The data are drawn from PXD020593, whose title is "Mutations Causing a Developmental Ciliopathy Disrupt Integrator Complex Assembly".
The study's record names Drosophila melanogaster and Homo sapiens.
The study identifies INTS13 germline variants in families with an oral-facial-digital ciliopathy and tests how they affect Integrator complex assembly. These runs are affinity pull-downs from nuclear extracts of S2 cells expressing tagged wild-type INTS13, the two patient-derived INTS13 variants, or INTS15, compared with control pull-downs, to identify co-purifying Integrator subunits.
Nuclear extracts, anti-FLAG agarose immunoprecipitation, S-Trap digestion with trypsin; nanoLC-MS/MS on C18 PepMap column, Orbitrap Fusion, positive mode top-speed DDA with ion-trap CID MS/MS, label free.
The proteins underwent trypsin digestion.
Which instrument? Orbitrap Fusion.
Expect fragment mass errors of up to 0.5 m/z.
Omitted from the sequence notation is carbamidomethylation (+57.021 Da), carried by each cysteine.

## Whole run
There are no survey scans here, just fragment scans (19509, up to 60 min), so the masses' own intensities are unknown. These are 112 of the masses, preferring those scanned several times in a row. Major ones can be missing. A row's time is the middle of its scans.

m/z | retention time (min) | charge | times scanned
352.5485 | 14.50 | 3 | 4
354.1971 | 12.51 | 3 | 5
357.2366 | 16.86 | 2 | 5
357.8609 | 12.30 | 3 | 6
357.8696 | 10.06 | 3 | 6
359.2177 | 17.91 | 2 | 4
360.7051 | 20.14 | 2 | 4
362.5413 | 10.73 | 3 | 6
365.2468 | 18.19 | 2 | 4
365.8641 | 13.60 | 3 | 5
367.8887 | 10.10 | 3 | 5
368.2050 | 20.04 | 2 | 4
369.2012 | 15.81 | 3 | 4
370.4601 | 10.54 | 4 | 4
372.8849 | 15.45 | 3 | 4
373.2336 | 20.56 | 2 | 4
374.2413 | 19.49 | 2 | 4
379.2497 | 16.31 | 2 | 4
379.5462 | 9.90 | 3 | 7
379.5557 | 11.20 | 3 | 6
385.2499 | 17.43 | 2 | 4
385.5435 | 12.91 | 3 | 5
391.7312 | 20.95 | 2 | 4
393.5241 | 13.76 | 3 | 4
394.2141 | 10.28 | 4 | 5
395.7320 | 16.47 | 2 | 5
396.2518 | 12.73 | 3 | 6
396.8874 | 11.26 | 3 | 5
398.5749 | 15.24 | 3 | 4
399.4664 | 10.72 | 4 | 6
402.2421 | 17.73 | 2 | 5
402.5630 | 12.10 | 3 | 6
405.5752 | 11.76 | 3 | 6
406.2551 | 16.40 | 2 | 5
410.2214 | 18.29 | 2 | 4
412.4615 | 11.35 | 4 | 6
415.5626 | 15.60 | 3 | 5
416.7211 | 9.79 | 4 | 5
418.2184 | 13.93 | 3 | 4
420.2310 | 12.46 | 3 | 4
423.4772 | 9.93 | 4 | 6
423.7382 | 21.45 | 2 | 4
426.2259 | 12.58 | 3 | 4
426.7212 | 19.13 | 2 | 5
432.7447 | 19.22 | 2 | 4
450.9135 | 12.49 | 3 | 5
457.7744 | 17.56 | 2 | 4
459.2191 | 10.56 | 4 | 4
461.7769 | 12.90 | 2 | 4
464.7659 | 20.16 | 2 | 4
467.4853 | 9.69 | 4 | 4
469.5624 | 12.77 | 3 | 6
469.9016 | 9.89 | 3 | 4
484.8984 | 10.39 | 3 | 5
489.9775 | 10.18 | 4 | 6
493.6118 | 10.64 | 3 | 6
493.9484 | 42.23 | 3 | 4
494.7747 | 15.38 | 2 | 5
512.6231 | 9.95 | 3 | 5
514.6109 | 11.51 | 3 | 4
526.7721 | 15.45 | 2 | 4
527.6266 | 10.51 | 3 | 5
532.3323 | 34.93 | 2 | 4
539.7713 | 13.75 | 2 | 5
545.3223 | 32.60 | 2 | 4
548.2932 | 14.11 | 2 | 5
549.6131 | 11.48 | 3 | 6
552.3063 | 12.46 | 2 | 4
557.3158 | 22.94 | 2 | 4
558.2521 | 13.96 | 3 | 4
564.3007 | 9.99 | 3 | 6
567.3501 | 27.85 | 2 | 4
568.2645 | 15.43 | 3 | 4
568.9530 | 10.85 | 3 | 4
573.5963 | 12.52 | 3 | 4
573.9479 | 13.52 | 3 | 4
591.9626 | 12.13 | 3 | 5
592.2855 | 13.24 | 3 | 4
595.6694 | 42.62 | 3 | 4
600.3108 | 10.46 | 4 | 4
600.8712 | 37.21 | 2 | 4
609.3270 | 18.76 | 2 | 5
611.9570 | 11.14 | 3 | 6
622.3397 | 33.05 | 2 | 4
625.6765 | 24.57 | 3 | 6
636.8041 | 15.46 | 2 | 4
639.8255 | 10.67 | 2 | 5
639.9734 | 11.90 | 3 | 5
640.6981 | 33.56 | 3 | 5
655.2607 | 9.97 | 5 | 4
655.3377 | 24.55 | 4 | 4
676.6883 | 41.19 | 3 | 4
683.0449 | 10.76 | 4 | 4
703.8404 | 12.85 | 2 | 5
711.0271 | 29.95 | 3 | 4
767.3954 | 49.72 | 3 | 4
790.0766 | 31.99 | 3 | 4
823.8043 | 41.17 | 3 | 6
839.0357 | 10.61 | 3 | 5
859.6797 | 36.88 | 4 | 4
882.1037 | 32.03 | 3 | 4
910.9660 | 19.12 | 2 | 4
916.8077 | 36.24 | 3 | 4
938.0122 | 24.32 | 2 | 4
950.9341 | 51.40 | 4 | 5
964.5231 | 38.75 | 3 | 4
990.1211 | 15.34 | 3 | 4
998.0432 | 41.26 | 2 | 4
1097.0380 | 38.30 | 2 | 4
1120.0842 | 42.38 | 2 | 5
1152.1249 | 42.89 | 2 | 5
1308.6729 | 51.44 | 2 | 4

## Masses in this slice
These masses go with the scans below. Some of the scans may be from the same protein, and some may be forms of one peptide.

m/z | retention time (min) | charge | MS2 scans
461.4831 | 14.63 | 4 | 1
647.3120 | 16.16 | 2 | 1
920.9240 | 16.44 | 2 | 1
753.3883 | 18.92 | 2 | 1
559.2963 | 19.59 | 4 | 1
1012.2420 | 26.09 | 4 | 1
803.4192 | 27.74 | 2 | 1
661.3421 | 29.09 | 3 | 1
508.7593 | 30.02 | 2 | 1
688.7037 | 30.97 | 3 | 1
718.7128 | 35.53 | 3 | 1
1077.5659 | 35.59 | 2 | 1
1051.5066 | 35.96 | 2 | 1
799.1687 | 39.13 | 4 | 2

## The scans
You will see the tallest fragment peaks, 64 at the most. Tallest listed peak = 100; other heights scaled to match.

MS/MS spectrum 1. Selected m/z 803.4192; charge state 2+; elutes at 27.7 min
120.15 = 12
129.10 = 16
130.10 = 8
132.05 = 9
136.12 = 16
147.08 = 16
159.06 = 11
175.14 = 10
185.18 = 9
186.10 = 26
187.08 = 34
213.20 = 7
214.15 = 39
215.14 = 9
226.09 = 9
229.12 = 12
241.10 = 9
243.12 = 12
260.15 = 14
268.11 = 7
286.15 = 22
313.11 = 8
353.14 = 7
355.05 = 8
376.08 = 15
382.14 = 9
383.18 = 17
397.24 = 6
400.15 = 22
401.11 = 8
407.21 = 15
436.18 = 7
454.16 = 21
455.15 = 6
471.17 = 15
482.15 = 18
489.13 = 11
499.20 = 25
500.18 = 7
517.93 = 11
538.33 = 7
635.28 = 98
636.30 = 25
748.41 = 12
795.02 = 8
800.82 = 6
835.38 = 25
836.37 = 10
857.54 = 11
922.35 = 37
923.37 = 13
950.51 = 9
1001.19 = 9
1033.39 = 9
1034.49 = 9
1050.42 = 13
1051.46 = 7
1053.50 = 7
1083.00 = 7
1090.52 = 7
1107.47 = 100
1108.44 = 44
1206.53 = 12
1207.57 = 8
Ranked matches:
1. GEVNVGQSSLPMFLK 99%
Peak labels: y1+ 147.08; y2+ 260.15; y3+ 407.21; y5+ 635.28; y6+ 748.41; y7+ 835.38; y8+ 922.35; y10+ 1107.47; y11+ 1206.53; b2+ 187.08; b3+ 286.15; b4+ 400.15; b5+ 499.20; y1-H2O+ 129.10; y2-NH3+ 243.12; y10-NH3+ 1090.52; b3-H2O+ 268.11; b4-H2O+ 382.14; b4-NH3+ 383.18; b5-NH3+ 482.15; a2+ 159.06; a5+ 471.17; y9+ or b11-H2O+ 1050.42; imm F 120.15; b4+ isotope 401.11; b5+ isotope 500.18; y5+ isotope 636.30; y7+ isotope 836.37; y8+ isotope 923.37; y10+ isotope 1108.44; y11+ isotope 1207.57

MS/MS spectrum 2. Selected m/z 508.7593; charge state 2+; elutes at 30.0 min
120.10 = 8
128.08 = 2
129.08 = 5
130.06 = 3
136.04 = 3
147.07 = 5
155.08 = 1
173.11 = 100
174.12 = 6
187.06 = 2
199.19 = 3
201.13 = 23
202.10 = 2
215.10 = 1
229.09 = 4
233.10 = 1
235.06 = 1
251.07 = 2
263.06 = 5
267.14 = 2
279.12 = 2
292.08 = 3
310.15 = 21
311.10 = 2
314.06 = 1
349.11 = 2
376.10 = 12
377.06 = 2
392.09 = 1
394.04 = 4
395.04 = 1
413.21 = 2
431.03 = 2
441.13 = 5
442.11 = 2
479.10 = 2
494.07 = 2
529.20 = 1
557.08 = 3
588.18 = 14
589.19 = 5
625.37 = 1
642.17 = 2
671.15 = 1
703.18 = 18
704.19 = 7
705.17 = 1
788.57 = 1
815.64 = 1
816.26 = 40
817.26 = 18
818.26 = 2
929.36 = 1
Ranked matches:
1. SLLDFMYK 99%
Peak labels: y1+ 147.07; y2+ 310.15; y3+ 441.13; y4+ 588.18; y5+ 703.18; y6+ 816.26; b2+ 201.13; y1-H2O+ 129.08; y2-H2O+ 292.08; a2+ 173.11; imm F 120.10; imm Y 136.04; y4+ isotope 589.19; y5+ isotope 704.19; y6+ isotope 817.26

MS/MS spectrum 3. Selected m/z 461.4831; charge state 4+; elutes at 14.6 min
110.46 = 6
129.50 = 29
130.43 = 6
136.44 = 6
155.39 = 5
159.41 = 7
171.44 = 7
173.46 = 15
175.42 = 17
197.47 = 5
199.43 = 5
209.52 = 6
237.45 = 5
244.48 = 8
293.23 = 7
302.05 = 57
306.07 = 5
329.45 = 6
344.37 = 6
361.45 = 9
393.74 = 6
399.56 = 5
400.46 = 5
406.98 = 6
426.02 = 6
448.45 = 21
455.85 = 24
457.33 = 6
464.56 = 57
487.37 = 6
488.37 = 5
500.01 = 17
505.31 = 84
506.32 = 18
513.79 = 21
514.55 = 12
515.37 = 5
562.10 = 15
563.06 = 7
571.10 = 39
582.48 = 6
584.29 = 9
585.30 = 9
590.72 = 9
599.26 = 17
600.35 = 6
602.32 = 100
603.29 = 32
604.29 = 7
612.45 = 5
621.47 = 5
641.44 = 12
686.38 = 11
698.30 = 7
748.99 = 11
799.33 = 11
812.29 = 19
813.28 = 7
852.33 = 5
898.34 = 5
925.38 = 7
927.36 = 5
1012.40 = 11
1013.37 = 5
Ranked matches:
1. KSLPDRDDVNTPGSWR 99%
Peak labels: y2+ 361.45; y3+ 448.45; y4+ 505.31; y5+ 602.32; y5++ 302.05; b3+ 329.45; b7+ 812.29; b8+ 927.36; b8++ 464.56; b9++ 513.79; b10++ 571.10; b11++ 621.47; b13++ 698.30; y4-H2O+ 487.37; y5-H2O+ 584.29; y5-NH3+ 585.30; y6-NH3+ 686.38; y7-H2O+ 799.33; y13-H2O++ 748.99; b10-H2O++ 562.10; y4+ isotope 506.32; y5+ isotope 603.29; b7+ isotope 813.28

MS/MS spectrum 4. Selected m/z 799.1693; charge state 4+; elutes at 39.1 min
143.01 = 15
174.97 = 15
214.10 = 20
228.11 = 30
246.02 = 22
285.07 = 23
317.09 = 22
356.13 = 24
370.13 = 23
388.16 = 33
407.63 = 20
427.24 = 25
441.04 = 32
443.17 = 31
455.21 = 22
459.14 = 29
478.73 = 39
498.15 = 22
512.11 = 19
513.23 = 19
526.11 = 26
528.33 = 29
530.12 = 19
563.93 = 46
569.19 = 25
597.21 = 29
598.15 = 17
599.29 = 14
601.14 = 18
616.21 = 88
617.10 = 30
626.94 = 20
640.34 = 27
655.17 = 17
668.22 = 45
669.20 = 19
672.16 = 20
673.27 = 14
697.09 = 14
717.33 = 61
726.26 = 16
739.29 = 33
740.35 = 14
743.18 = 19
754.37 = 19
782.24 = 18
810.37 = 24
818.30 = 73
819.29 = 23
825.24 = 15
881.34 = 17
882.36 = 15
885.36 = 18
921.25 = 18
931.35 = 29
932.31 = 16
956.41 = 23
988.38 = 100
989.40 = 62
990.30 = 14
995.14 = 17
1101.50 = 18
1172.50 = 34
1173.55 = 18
Ranked matches:
1. SSAAAAAAAAAAAVAAAGGNVNAAAVALGLTTPTGGER 90%
Peak labels: y6+ 616.21; y7+ 717.33; y8+ 818.30; y9+ 931.35; y10+ 988.38; y11+ 1101.50; y12+ 1172.50; b3+ 246.02; b4+ 317.09; b5+ 388.16; b6+ 459.14; b7+ 530.12; b8+ 601.14; b9+ 672.16; b12+ 885.36; b12++ 443.17; b13+ 956.41; b13++ 478.73; b15++ 563.93; b3-H2O+ 228.11; b5-H2O+ 370.13; b6-H2O+ 441.04; b7-H2O+ 512.11; b2+ or y1+ 174.97; b10+ or y16++ 743.18; y6+ isotope 617.10; y8+ isotope 819.29; y9+ isotope 932.31; y10+ isotope 989.40; y12+ isotope 1173.55

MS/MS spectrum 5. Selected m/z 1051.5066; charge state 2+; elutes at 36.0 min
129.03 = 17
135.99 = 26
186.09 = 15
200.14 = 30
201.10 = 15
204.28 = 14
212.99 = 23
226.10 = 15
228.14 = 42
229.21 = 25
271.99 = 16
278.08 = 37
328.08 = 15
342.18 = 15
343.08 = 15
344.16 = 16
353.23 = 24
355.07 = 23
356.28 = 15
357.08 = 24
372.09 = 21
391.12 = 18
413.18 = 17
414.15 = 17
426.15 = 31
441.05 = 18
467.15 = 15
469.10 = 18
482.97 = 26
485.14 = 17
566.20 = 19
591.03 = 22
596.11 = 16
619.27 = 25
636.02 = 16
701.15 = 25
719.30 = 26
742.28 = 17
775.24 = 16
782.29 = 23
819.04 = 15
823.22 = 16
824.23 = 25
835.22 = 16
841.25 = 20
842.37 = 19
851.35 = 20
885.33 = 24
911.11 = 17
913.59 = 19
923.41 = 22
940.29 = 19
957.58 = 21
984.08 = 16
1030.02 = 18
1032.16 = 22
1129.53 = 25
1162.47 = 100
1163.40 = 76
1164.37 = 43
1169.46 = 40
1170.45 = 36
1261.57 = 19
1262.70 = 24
Ranked matches:
1. NLEGADQLVPDDLMELAMK 99%
Peak labels: y2+ 278.08; y10+ 1162.47; y11+ 1261.57; b2+ 228.14; b3+ 357.08; b4+ 414.15; b5+ 485.14; b8+ 841.25; b9+ 940.29; y1-H2O+ 129.03; b5-H2O+ 467.15; b8-NH3+ 824.23; b9-NH3+ 923.41; a2+ 200.14; y10+ isotope 1163.40

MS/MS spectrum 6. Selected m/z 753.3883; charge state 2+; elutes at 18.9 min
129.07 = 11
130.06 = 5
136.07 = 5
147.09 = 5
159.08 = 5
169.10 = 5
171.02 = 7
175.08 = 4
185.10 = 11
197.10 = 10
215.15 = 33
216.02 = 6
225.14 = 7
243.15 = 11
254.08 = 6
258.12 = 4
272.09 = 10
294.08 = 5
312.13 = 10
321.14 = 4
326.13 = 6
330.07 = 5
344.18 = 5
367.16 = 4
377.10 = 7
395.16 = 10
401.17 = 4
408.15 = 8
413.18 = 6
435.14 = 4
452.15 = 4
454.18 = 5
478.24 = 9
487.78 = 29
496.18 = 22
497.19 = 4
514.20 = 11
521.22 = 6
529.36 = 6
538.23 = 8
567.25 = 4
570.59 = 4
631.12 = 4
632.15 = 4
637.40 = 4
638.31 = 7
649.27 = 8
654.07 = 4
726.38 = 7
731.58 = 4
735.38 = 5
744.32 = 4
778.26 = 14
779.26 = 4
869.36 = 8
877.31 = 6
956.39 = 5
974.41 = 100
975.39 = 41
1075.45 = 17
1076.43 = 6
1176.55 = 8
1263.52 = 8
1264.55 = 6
Ranked matches:
1. ELSTTPVEQLSSSK 99%
Peak labels: y1+ 147.09; y3+ 321.14; y4+ 408.15; y5+ 521.22; y6+ 649.27; y7+ 778.26; y8+ 877.31; y9+ 974.41; y9++ 487.78; y10+ 1075.45; y10++ 538.23; y11+ 1176.55; y12+ 1263.52; b2+ 243.15; b3+ 330.07; y1-H2O+ 129.07; y9-H2O+ 956.39; b2-H2O+ 225.14; b3-H2O+ 312.13; b4-H2O+ 413.18; b5-H2O+ 514.20; a2+ 215.15; prec-H2O++ 744.32; y7+ isotope 779.26; y9+ isotope 975.39; y10+ isotope 1076.43; y12+ isotope 1264.55

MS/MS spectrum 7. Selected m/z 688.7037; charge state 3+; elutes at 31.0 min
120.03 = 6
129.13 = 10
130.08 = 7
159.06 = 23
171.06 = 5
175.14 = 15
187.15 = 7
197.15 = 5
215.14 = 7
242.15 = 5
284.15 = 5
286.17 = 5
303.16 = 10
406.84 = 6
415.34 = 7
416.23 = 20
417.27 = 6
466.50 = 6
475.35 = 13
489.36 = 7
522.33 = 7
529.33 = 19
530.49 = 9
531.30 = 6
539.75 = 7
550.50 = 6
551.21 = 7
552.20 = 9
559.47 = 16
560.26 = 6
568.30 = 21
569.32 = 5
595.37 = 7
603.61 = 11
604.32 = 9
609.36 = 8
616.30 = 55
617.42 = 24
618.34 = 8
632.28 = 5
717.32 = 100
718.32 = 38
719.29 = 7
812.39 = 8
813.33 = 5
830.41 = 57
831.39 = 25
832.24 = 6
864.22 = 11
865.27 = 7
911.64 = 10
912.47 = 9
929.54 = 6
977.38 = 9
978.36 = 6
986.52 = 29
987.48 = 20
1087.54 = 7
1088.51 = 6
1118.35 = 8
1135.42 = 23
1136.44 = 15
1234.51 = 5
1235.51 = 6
Ranked matches:
1. WNNHPTNLTGVLTSLLQR 99%
Peak labels: y1+ 175.14; y2+ 303.16; y3+ 416.23; y4+ 529.33; y5+ 616.30; y6+ 717.32; y7+ 830.41; y8+ 929.54; y9+ 986.52; y10+ 1087.54; b4+ 552.20; b7+ 864.22; b8+ 977.38; b8++ 489.36; b9++ 539.75; b10+ 1135.42; b10++ 568.30; b11+ 1234.51; y2-NH3+ 286.17; y7-H2O+ 812.39; b5-NH3+ 632.28; b10-H2O++ 559.47; imm W 159.06; y3+ isotope 417.27; y5+ isotope 617.42; y6+ isotope 718.32; y7+ isotope 831.39; b7+ isotope 865.27; b8+ isotope 978.36; y9+ isotope 987.48; y10+ isotope 1088.51; b10+ isotope 1136.44

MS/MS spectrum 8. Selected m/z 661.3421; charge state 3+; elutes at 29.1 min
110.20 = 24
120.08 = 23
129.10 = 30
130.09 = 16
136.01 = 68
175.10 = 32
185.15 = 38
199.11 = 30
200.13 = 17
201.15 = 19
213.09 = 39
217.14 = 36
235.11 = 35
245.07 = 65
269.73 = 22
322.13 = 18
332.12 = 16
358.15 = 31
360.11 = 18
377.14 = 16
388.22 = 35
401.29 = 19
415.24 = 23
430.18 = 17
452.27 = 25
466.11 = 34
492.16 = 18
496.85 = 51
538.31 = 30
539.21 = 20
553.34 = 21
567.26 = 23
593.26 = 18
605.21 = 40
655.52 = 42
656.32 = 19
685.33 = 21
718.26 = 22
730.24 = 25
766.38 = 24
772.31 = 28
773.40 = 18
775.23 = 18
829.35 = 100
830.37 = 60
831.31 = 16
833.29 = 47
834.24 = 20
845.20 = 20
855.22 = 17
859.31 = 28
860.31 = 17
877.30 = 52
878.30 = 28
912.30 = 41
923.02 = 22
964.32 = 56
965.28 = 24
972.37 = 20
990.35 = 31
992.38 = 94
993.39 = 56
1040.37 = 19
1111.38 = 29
Ranked matches:
1. HPDTPLSELYGSFHLLR 99%
Peak labels: y1+ 175.10; y3+ 401.29; y3++ 201.15; y4+ 538.31; y4++ 269.73; y5+ 685.33; y6+ 772.31; y7+ 829.35; y7++ 415.24; y8+ 992.38; y8++ 496.85; y9++ 553.34; y12++ 718.26; y13++ 766.38; y16++ 923.02; b2+ 235.11; b8+ 877.30; b9+ 990.35; b3-H2O+ 332.12; b7-H2O+ 730.24; b8-H2O+ 859.31; b8-H2O++ 430.18; b9-H2O+ 972.37; prec-H2O+++ 655.52; imm F 120.08; imm Y 136.01; y6+ isotope 773.40; y7+ isotope 830.37; b8-H2O+ isotope 860.31; b8+ isotope 878.30; y8+ isotope 993.39

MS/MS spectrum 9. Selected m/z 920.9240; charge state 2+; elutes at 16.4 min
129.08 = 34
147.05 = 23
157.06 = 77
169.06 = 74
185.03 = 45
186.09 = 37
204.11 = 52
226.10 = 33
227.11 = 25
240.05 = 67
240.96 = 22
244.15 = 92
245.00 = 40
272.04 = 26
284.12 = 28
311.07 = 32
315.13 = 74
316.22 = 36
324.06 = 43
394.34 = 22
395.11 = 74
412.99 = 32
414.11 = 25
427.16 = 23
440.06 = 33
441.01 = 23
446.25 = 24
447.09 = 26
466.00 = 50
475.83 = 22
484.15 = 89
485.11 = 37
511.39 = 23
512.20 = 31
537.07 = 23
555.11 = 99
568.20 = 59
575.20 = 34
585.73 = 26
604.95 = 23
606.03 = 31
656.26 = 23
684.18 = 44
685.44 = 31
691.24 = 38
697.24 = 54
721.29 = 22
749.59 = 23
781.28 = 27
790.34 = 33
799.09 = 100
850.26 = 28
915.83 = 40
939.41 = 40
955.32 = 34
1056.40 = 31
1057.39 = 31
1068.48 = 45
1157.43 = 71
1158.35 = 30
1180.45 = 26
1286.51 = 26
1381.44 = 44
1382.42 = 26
Ranked matches:
1. EDPAAAETTEEEGPVAPK 99%
Peak labels: y1+ 147.05; y2+ 244.15; y3+ 315.13; y5+ 511.39; y6+ 568.20; y7+ 697.24; y9+ 955.32; y10+ 1056.40; y11+ 1157.43; y12+ 1286.51; y16++ 799.09; b4+ 412.99; b5+ 484.15; b6+ 555.11; b7+ 684.18; y1-H2O+ 129.08; y2-H2O+ 226.10; b3-H2O+ 324.06; b4-H2O+ 395.11; b6-H2O+ 537.07; a7+ 656.26; b5+ isotope 485.11; y11+ isotope 1158.35

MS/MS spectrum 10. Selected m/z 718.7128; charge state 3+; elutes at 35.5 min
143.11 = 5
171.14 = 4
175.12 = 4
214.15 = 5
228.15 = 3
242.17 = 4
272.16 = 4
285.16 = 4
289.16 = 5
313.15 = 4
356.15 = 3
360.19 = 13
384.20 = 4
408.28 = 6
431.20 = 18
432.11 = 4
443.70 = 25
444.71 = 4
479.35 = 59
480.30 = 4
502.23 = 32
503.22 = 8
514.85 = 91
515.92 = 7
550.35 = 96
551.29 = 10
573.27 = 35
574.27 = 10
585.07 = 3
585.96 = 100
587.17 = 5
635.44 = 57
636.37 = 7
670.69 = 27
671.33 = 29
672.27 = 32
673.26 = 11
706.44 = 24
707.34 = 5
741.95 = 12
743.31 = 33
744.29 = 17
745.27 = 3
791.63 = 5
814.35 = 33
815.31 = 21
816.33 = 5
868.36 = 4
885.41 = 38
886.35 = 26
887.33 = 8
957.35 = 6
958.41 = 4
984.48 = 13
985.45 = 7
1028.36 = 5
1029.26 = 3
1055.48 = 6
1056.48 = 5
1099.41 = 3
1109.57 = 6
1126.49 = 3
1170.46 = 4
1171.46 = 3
Ranked matches:
1. SPSVGSASAAAAAAAVAAAVAAAANR 98%
Peak labels: y1+ 175.12; y2+ 289.16; y3+ 360.19; y4+ 431.20; y5+ 502.23; y6+ 573.27; y7+ 672.27; y8+ 743.31; y9+ 814.35; y10+ 885.41; y11+ 984.48; y12+ 1055.48; y13+ 1126.49; b12+ 957.35; b12++ 479.35; b13+ 1028.36; b13++ 514.85; b14+ 1099.41; b14++ 550.35; b15+ 1170.46; b15++ 585.96; b16++ 635.44; b17++ 671.33; b18++ 706.44; b19++ 741.95; y13-NH3+ 1109.57; b11++ or y10++ 443.70; y4+ isotope 432.11; y5+ isotope 503.22; y6+ isotope 574.27; b12+ isotope 958.41; b13+ isotope 1029.26; y12+ isotope 1056.48; b15+ isotope 1171.46

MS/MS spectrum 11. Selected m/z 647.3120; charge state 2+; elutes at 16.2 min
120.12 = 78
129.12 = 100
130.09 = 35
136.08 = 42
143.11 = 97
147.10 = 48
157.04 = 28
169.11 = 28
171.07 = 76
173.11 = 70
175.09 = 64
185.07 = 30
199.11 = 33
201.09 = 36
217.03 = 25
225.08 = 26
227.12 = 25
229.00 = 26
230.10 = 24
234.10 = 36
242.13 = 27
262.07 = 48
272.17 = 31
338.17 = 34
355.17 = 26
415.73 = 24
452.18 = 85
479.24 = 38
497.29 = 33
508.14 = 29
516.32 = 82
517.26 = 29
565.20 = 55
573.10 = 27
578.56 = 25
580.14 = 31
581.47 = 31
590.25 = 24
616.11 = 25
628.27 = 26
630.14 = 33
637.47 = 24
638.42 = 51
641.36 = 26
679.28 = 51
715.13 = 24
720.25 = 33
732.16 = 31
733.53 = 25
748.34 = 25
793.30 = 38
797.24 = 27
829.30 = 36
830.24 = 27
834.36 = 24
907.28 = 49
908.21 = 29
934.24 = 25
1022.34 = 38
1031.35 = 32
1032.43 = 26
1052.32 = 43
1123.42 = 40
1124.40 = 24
Ranked matches:
1. GLTDNNNLNYR 99%
Peak labels: y1+ 175.09; y2+ 338.17; y3+ 452.18; y4+ 565.20; y5+ 679.28; y6+ 793.30; y7+ 907.28; y8+ 1022.34; y9+ 1123.42; b2+ 171.07; b3+ 272.17; y1-H2O+ 157.04; a2+ 143.11; prec-H2O++ 638.42; imm Y 136.08; y7+ isotope 908.21; y9+ isotope 1124.40

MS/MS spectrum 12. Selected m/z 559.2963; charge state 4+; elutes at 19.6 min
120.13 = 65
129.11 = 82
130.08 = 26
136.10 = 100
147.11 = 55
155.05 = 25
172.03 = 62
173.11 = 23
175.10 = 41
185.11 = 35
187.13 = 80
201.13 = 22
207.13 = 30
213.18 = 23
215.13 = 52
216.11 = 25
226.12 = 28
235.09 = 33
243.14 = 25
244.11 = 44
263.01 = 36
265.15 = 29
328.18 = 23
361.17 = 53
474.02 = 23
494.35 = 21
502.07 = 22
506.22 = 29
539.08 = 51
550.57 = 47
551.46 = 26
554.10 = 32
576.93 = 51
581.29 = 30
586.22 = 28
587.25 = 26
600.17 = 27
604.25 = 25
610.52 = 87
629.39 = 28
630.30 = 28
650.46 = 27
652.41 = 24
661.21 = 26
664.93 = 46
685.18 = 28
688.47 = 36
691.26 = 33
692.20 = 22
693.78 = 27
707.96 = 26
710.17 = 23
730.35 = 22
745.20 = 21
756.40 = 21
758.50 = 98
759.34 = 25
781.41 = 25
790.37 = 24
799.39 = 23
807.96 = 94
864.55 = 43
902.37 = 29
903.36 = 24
Ranked matches:
1. GNAYTLVTDKDKEFAGHLVR 99%
Peak labels: y1+ 175.10; y5+ 581.29; y6+ 652.41; y7+ 799.39; y10++ 586.22; y11++ 650.46; y12++ 707.96; y13++ 758.50; y14++ 807.96; y14+++ 539.08; y15++ 864.55; y15+++ 576.93; y16+++ 610.52; y17+++ 664.93; y18+++ 688.47; b2+ 172.03; b3+ 243.14; y7-H2O+ 781.41; b2-NH3+ 155.05; b3-NH3+ 226.12; a3+ 215.13; y4-H2O+ or y13+++ 506.22; imm F 120.13; imm Y 136.10

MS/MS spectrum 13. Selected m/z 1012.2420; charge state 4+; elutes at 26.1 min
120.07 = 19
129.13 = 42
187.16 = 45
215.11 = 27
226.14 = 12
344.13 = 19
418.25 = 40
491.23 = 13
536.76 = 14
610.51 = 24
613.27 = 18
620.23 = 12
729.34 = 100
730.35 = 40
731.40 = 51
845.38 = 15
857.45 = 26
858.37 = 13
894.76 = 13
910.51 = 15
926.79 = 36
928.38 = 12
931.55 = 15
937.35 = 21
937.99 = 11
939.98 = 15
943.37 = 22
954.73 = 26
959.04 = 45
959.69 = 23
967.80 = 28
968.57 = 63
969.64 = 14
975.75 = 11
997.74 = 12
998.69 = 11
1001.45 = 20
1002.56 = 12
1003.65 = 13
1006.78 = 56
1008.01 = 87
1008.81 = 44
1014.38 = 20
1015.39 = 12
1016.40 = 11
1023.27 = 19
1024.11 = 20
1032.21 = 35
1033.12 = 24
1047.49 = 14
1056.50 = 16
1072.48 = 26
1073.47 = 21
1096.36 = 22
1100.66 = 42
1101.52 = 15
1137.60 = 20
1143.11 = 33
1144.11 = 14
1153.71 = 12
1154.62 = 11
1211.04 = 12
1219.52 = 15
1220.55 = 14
Ranked matches:
1. TIEFEKCDVDEFNLDKQGGTSSLNVFGSAKPVDTAAR 99%
Peak labels: y4+ 418.25; y7+ 729.34; y8+ 857.45; y11+ 1072.48; y11++ 536.76; y19++ 939.98; y21++ 1032.21; y22++ 1096.36; y23++ 1153.71; y25+++ 845.38; y28+++ 975.75; y32+++ 1143.11; b2+ 215.11; b3+ 344.13; b4+ 491.23; b5+ 620.23; b17++ 1056.50; b25+++ 943.37; y9-H2O+ 910.51; a2+ 187.16; y22+++ or b6-NH3+ 731.40; b15++ or y9+ 928.38; y12+ or b10-H2O+ 1219.52; prec-H2O++++ 1008.01; imm F 120.07; y7+ isotope 730.35; y8+ isotope 858.37; y11+ isotope 1073.47

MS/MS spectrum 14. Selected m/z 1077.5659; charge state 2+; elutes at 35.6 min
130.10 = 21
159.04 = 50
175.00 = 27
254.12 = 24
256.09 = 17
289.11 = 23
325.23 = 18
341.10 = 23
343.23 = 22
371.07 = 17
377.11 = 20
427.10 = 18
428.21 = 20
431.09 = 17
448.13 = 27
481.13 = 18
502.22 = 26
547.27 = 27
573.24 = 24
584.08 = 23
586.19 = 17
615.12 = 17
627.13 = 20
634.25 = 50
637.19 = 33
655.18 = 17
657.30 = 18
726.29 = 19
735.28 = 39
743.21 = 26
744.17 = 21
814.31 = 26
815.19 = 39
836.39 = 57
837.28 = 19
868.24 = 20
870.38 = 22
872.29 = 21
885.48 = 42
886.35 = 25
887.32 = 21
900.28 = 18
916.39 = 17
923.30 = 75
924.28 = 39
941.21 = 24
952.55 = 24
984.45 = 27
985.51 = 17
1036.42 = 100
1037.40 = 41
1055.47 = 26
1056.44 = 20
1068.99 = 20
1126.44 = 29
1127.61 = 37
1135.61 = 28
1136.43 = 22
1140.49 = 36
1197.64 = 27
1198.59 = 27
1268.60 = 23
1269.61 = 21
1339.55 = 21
The same neutral mass as scan 10, at another charge and at about the same time. Shared peaks include that scan's y5+, y6+, y8+, y9+, y10+, y11+, y12+ and y13+.
Ranked matches:
1. SPSVGSASAAAAAAAVAAAVAAAANR 99%
Peak labels: y1+ 175.00; y2+ 289.11; y4+ 431.09; y5+ 502.22; y6+ 573.24; y8+ 743.21; y9+ 814.31; y10+ 885.48; y11+ 984.45; y12+ 1055.47; y13+ 1126.44; y14+ 1197.64; y15+ 1268.60; y16+ 1339.55; b4+ 371.07; b5+ 428.21; b7+ 586.19; b10+ 815.19; b3-H2O+ 254.12; b11-H2O+ 868.24; a4+ or y3-NH3+ 343.23; b8-H2O+ or y7-NH3+ 655.18; b9-H2O+ or y8-NH3+ 726.29; y11+ isotope 985.51; y12+ isotope 1056.44

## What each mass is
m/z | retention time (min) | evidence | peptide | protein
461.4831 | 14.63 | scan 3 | KSLPDRDDVNTPGSWR | eIF4B
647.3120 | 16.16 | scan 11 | GLTDNNNLNYR | fru
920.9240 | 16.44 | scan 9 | EDPAAAETTEEEGPVAPK | MRG15
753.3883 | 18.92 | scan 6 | ELSTTPVEQLSSSK | fru
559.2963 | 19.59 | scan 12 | GNAYTLVTDKDKEFAGHLVR | DmRH27
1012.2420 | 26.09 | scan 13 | TIEFEKCDVDEFNLDKQGGTSSLNVFGSAKPVDTAAR | eIF4B
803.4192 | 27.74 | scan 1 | GEVNVGQSSLPMFLK | fru
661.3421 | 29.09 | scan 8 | HPDTPLSELYGSFHLLR | MRG15
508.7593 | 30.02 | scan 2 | SLLDFMYK | fru
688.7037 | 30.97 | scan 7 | WNNHPTNLTGVLTSLLQR | fru
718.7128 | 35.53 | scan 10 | SPSVGSASAAAAAAAVAAAVAAAANR | fru
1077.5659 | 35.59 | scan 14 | SPSVGSASAAAAAAAVAAAVAAAANR | fru
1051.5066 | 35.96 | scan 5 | NLEGADQLVPDDLMELAMK | DmRH27
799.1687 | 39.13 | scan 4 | SSAAAAAAAAAAAVAAAGGNVNAAAVALGLTTPTGGER | fru

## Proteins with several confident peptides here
- Scans 1, 2, 4, 6, 7, 10, 11 and 14: 7 peptides of Sex determination protein fruitless (fru, Q8IN81, Drosophila melanogaster). These scans cover residues 110-127, 182-204, 213-223, 290-353 and 445-458 of its 955 residues.
- Scans 3 and 13: 2 peptides of Eukaryotic initiation factor 4B (eIF4B, Q7PLL3, Drosophila melanogaster). These scans cover residues 211-226 and 290-326 of its 459 residues.
- Scans 5 and 12: 2 peptides of ATP-dependent RNA helicase DDX42 (DmRH27, Q9VTC1, Drosophila melanogaster). These scans cover residues 612-650 of its 791 residues.
- Scans 8 and 9: 2 peptides of NuA4 complex subunit EAF3 homolog (MRG15, Q9Y0I1, Drosophila melanogaster). These scans cover residues 189-206 and 350-366 of its 424 residues.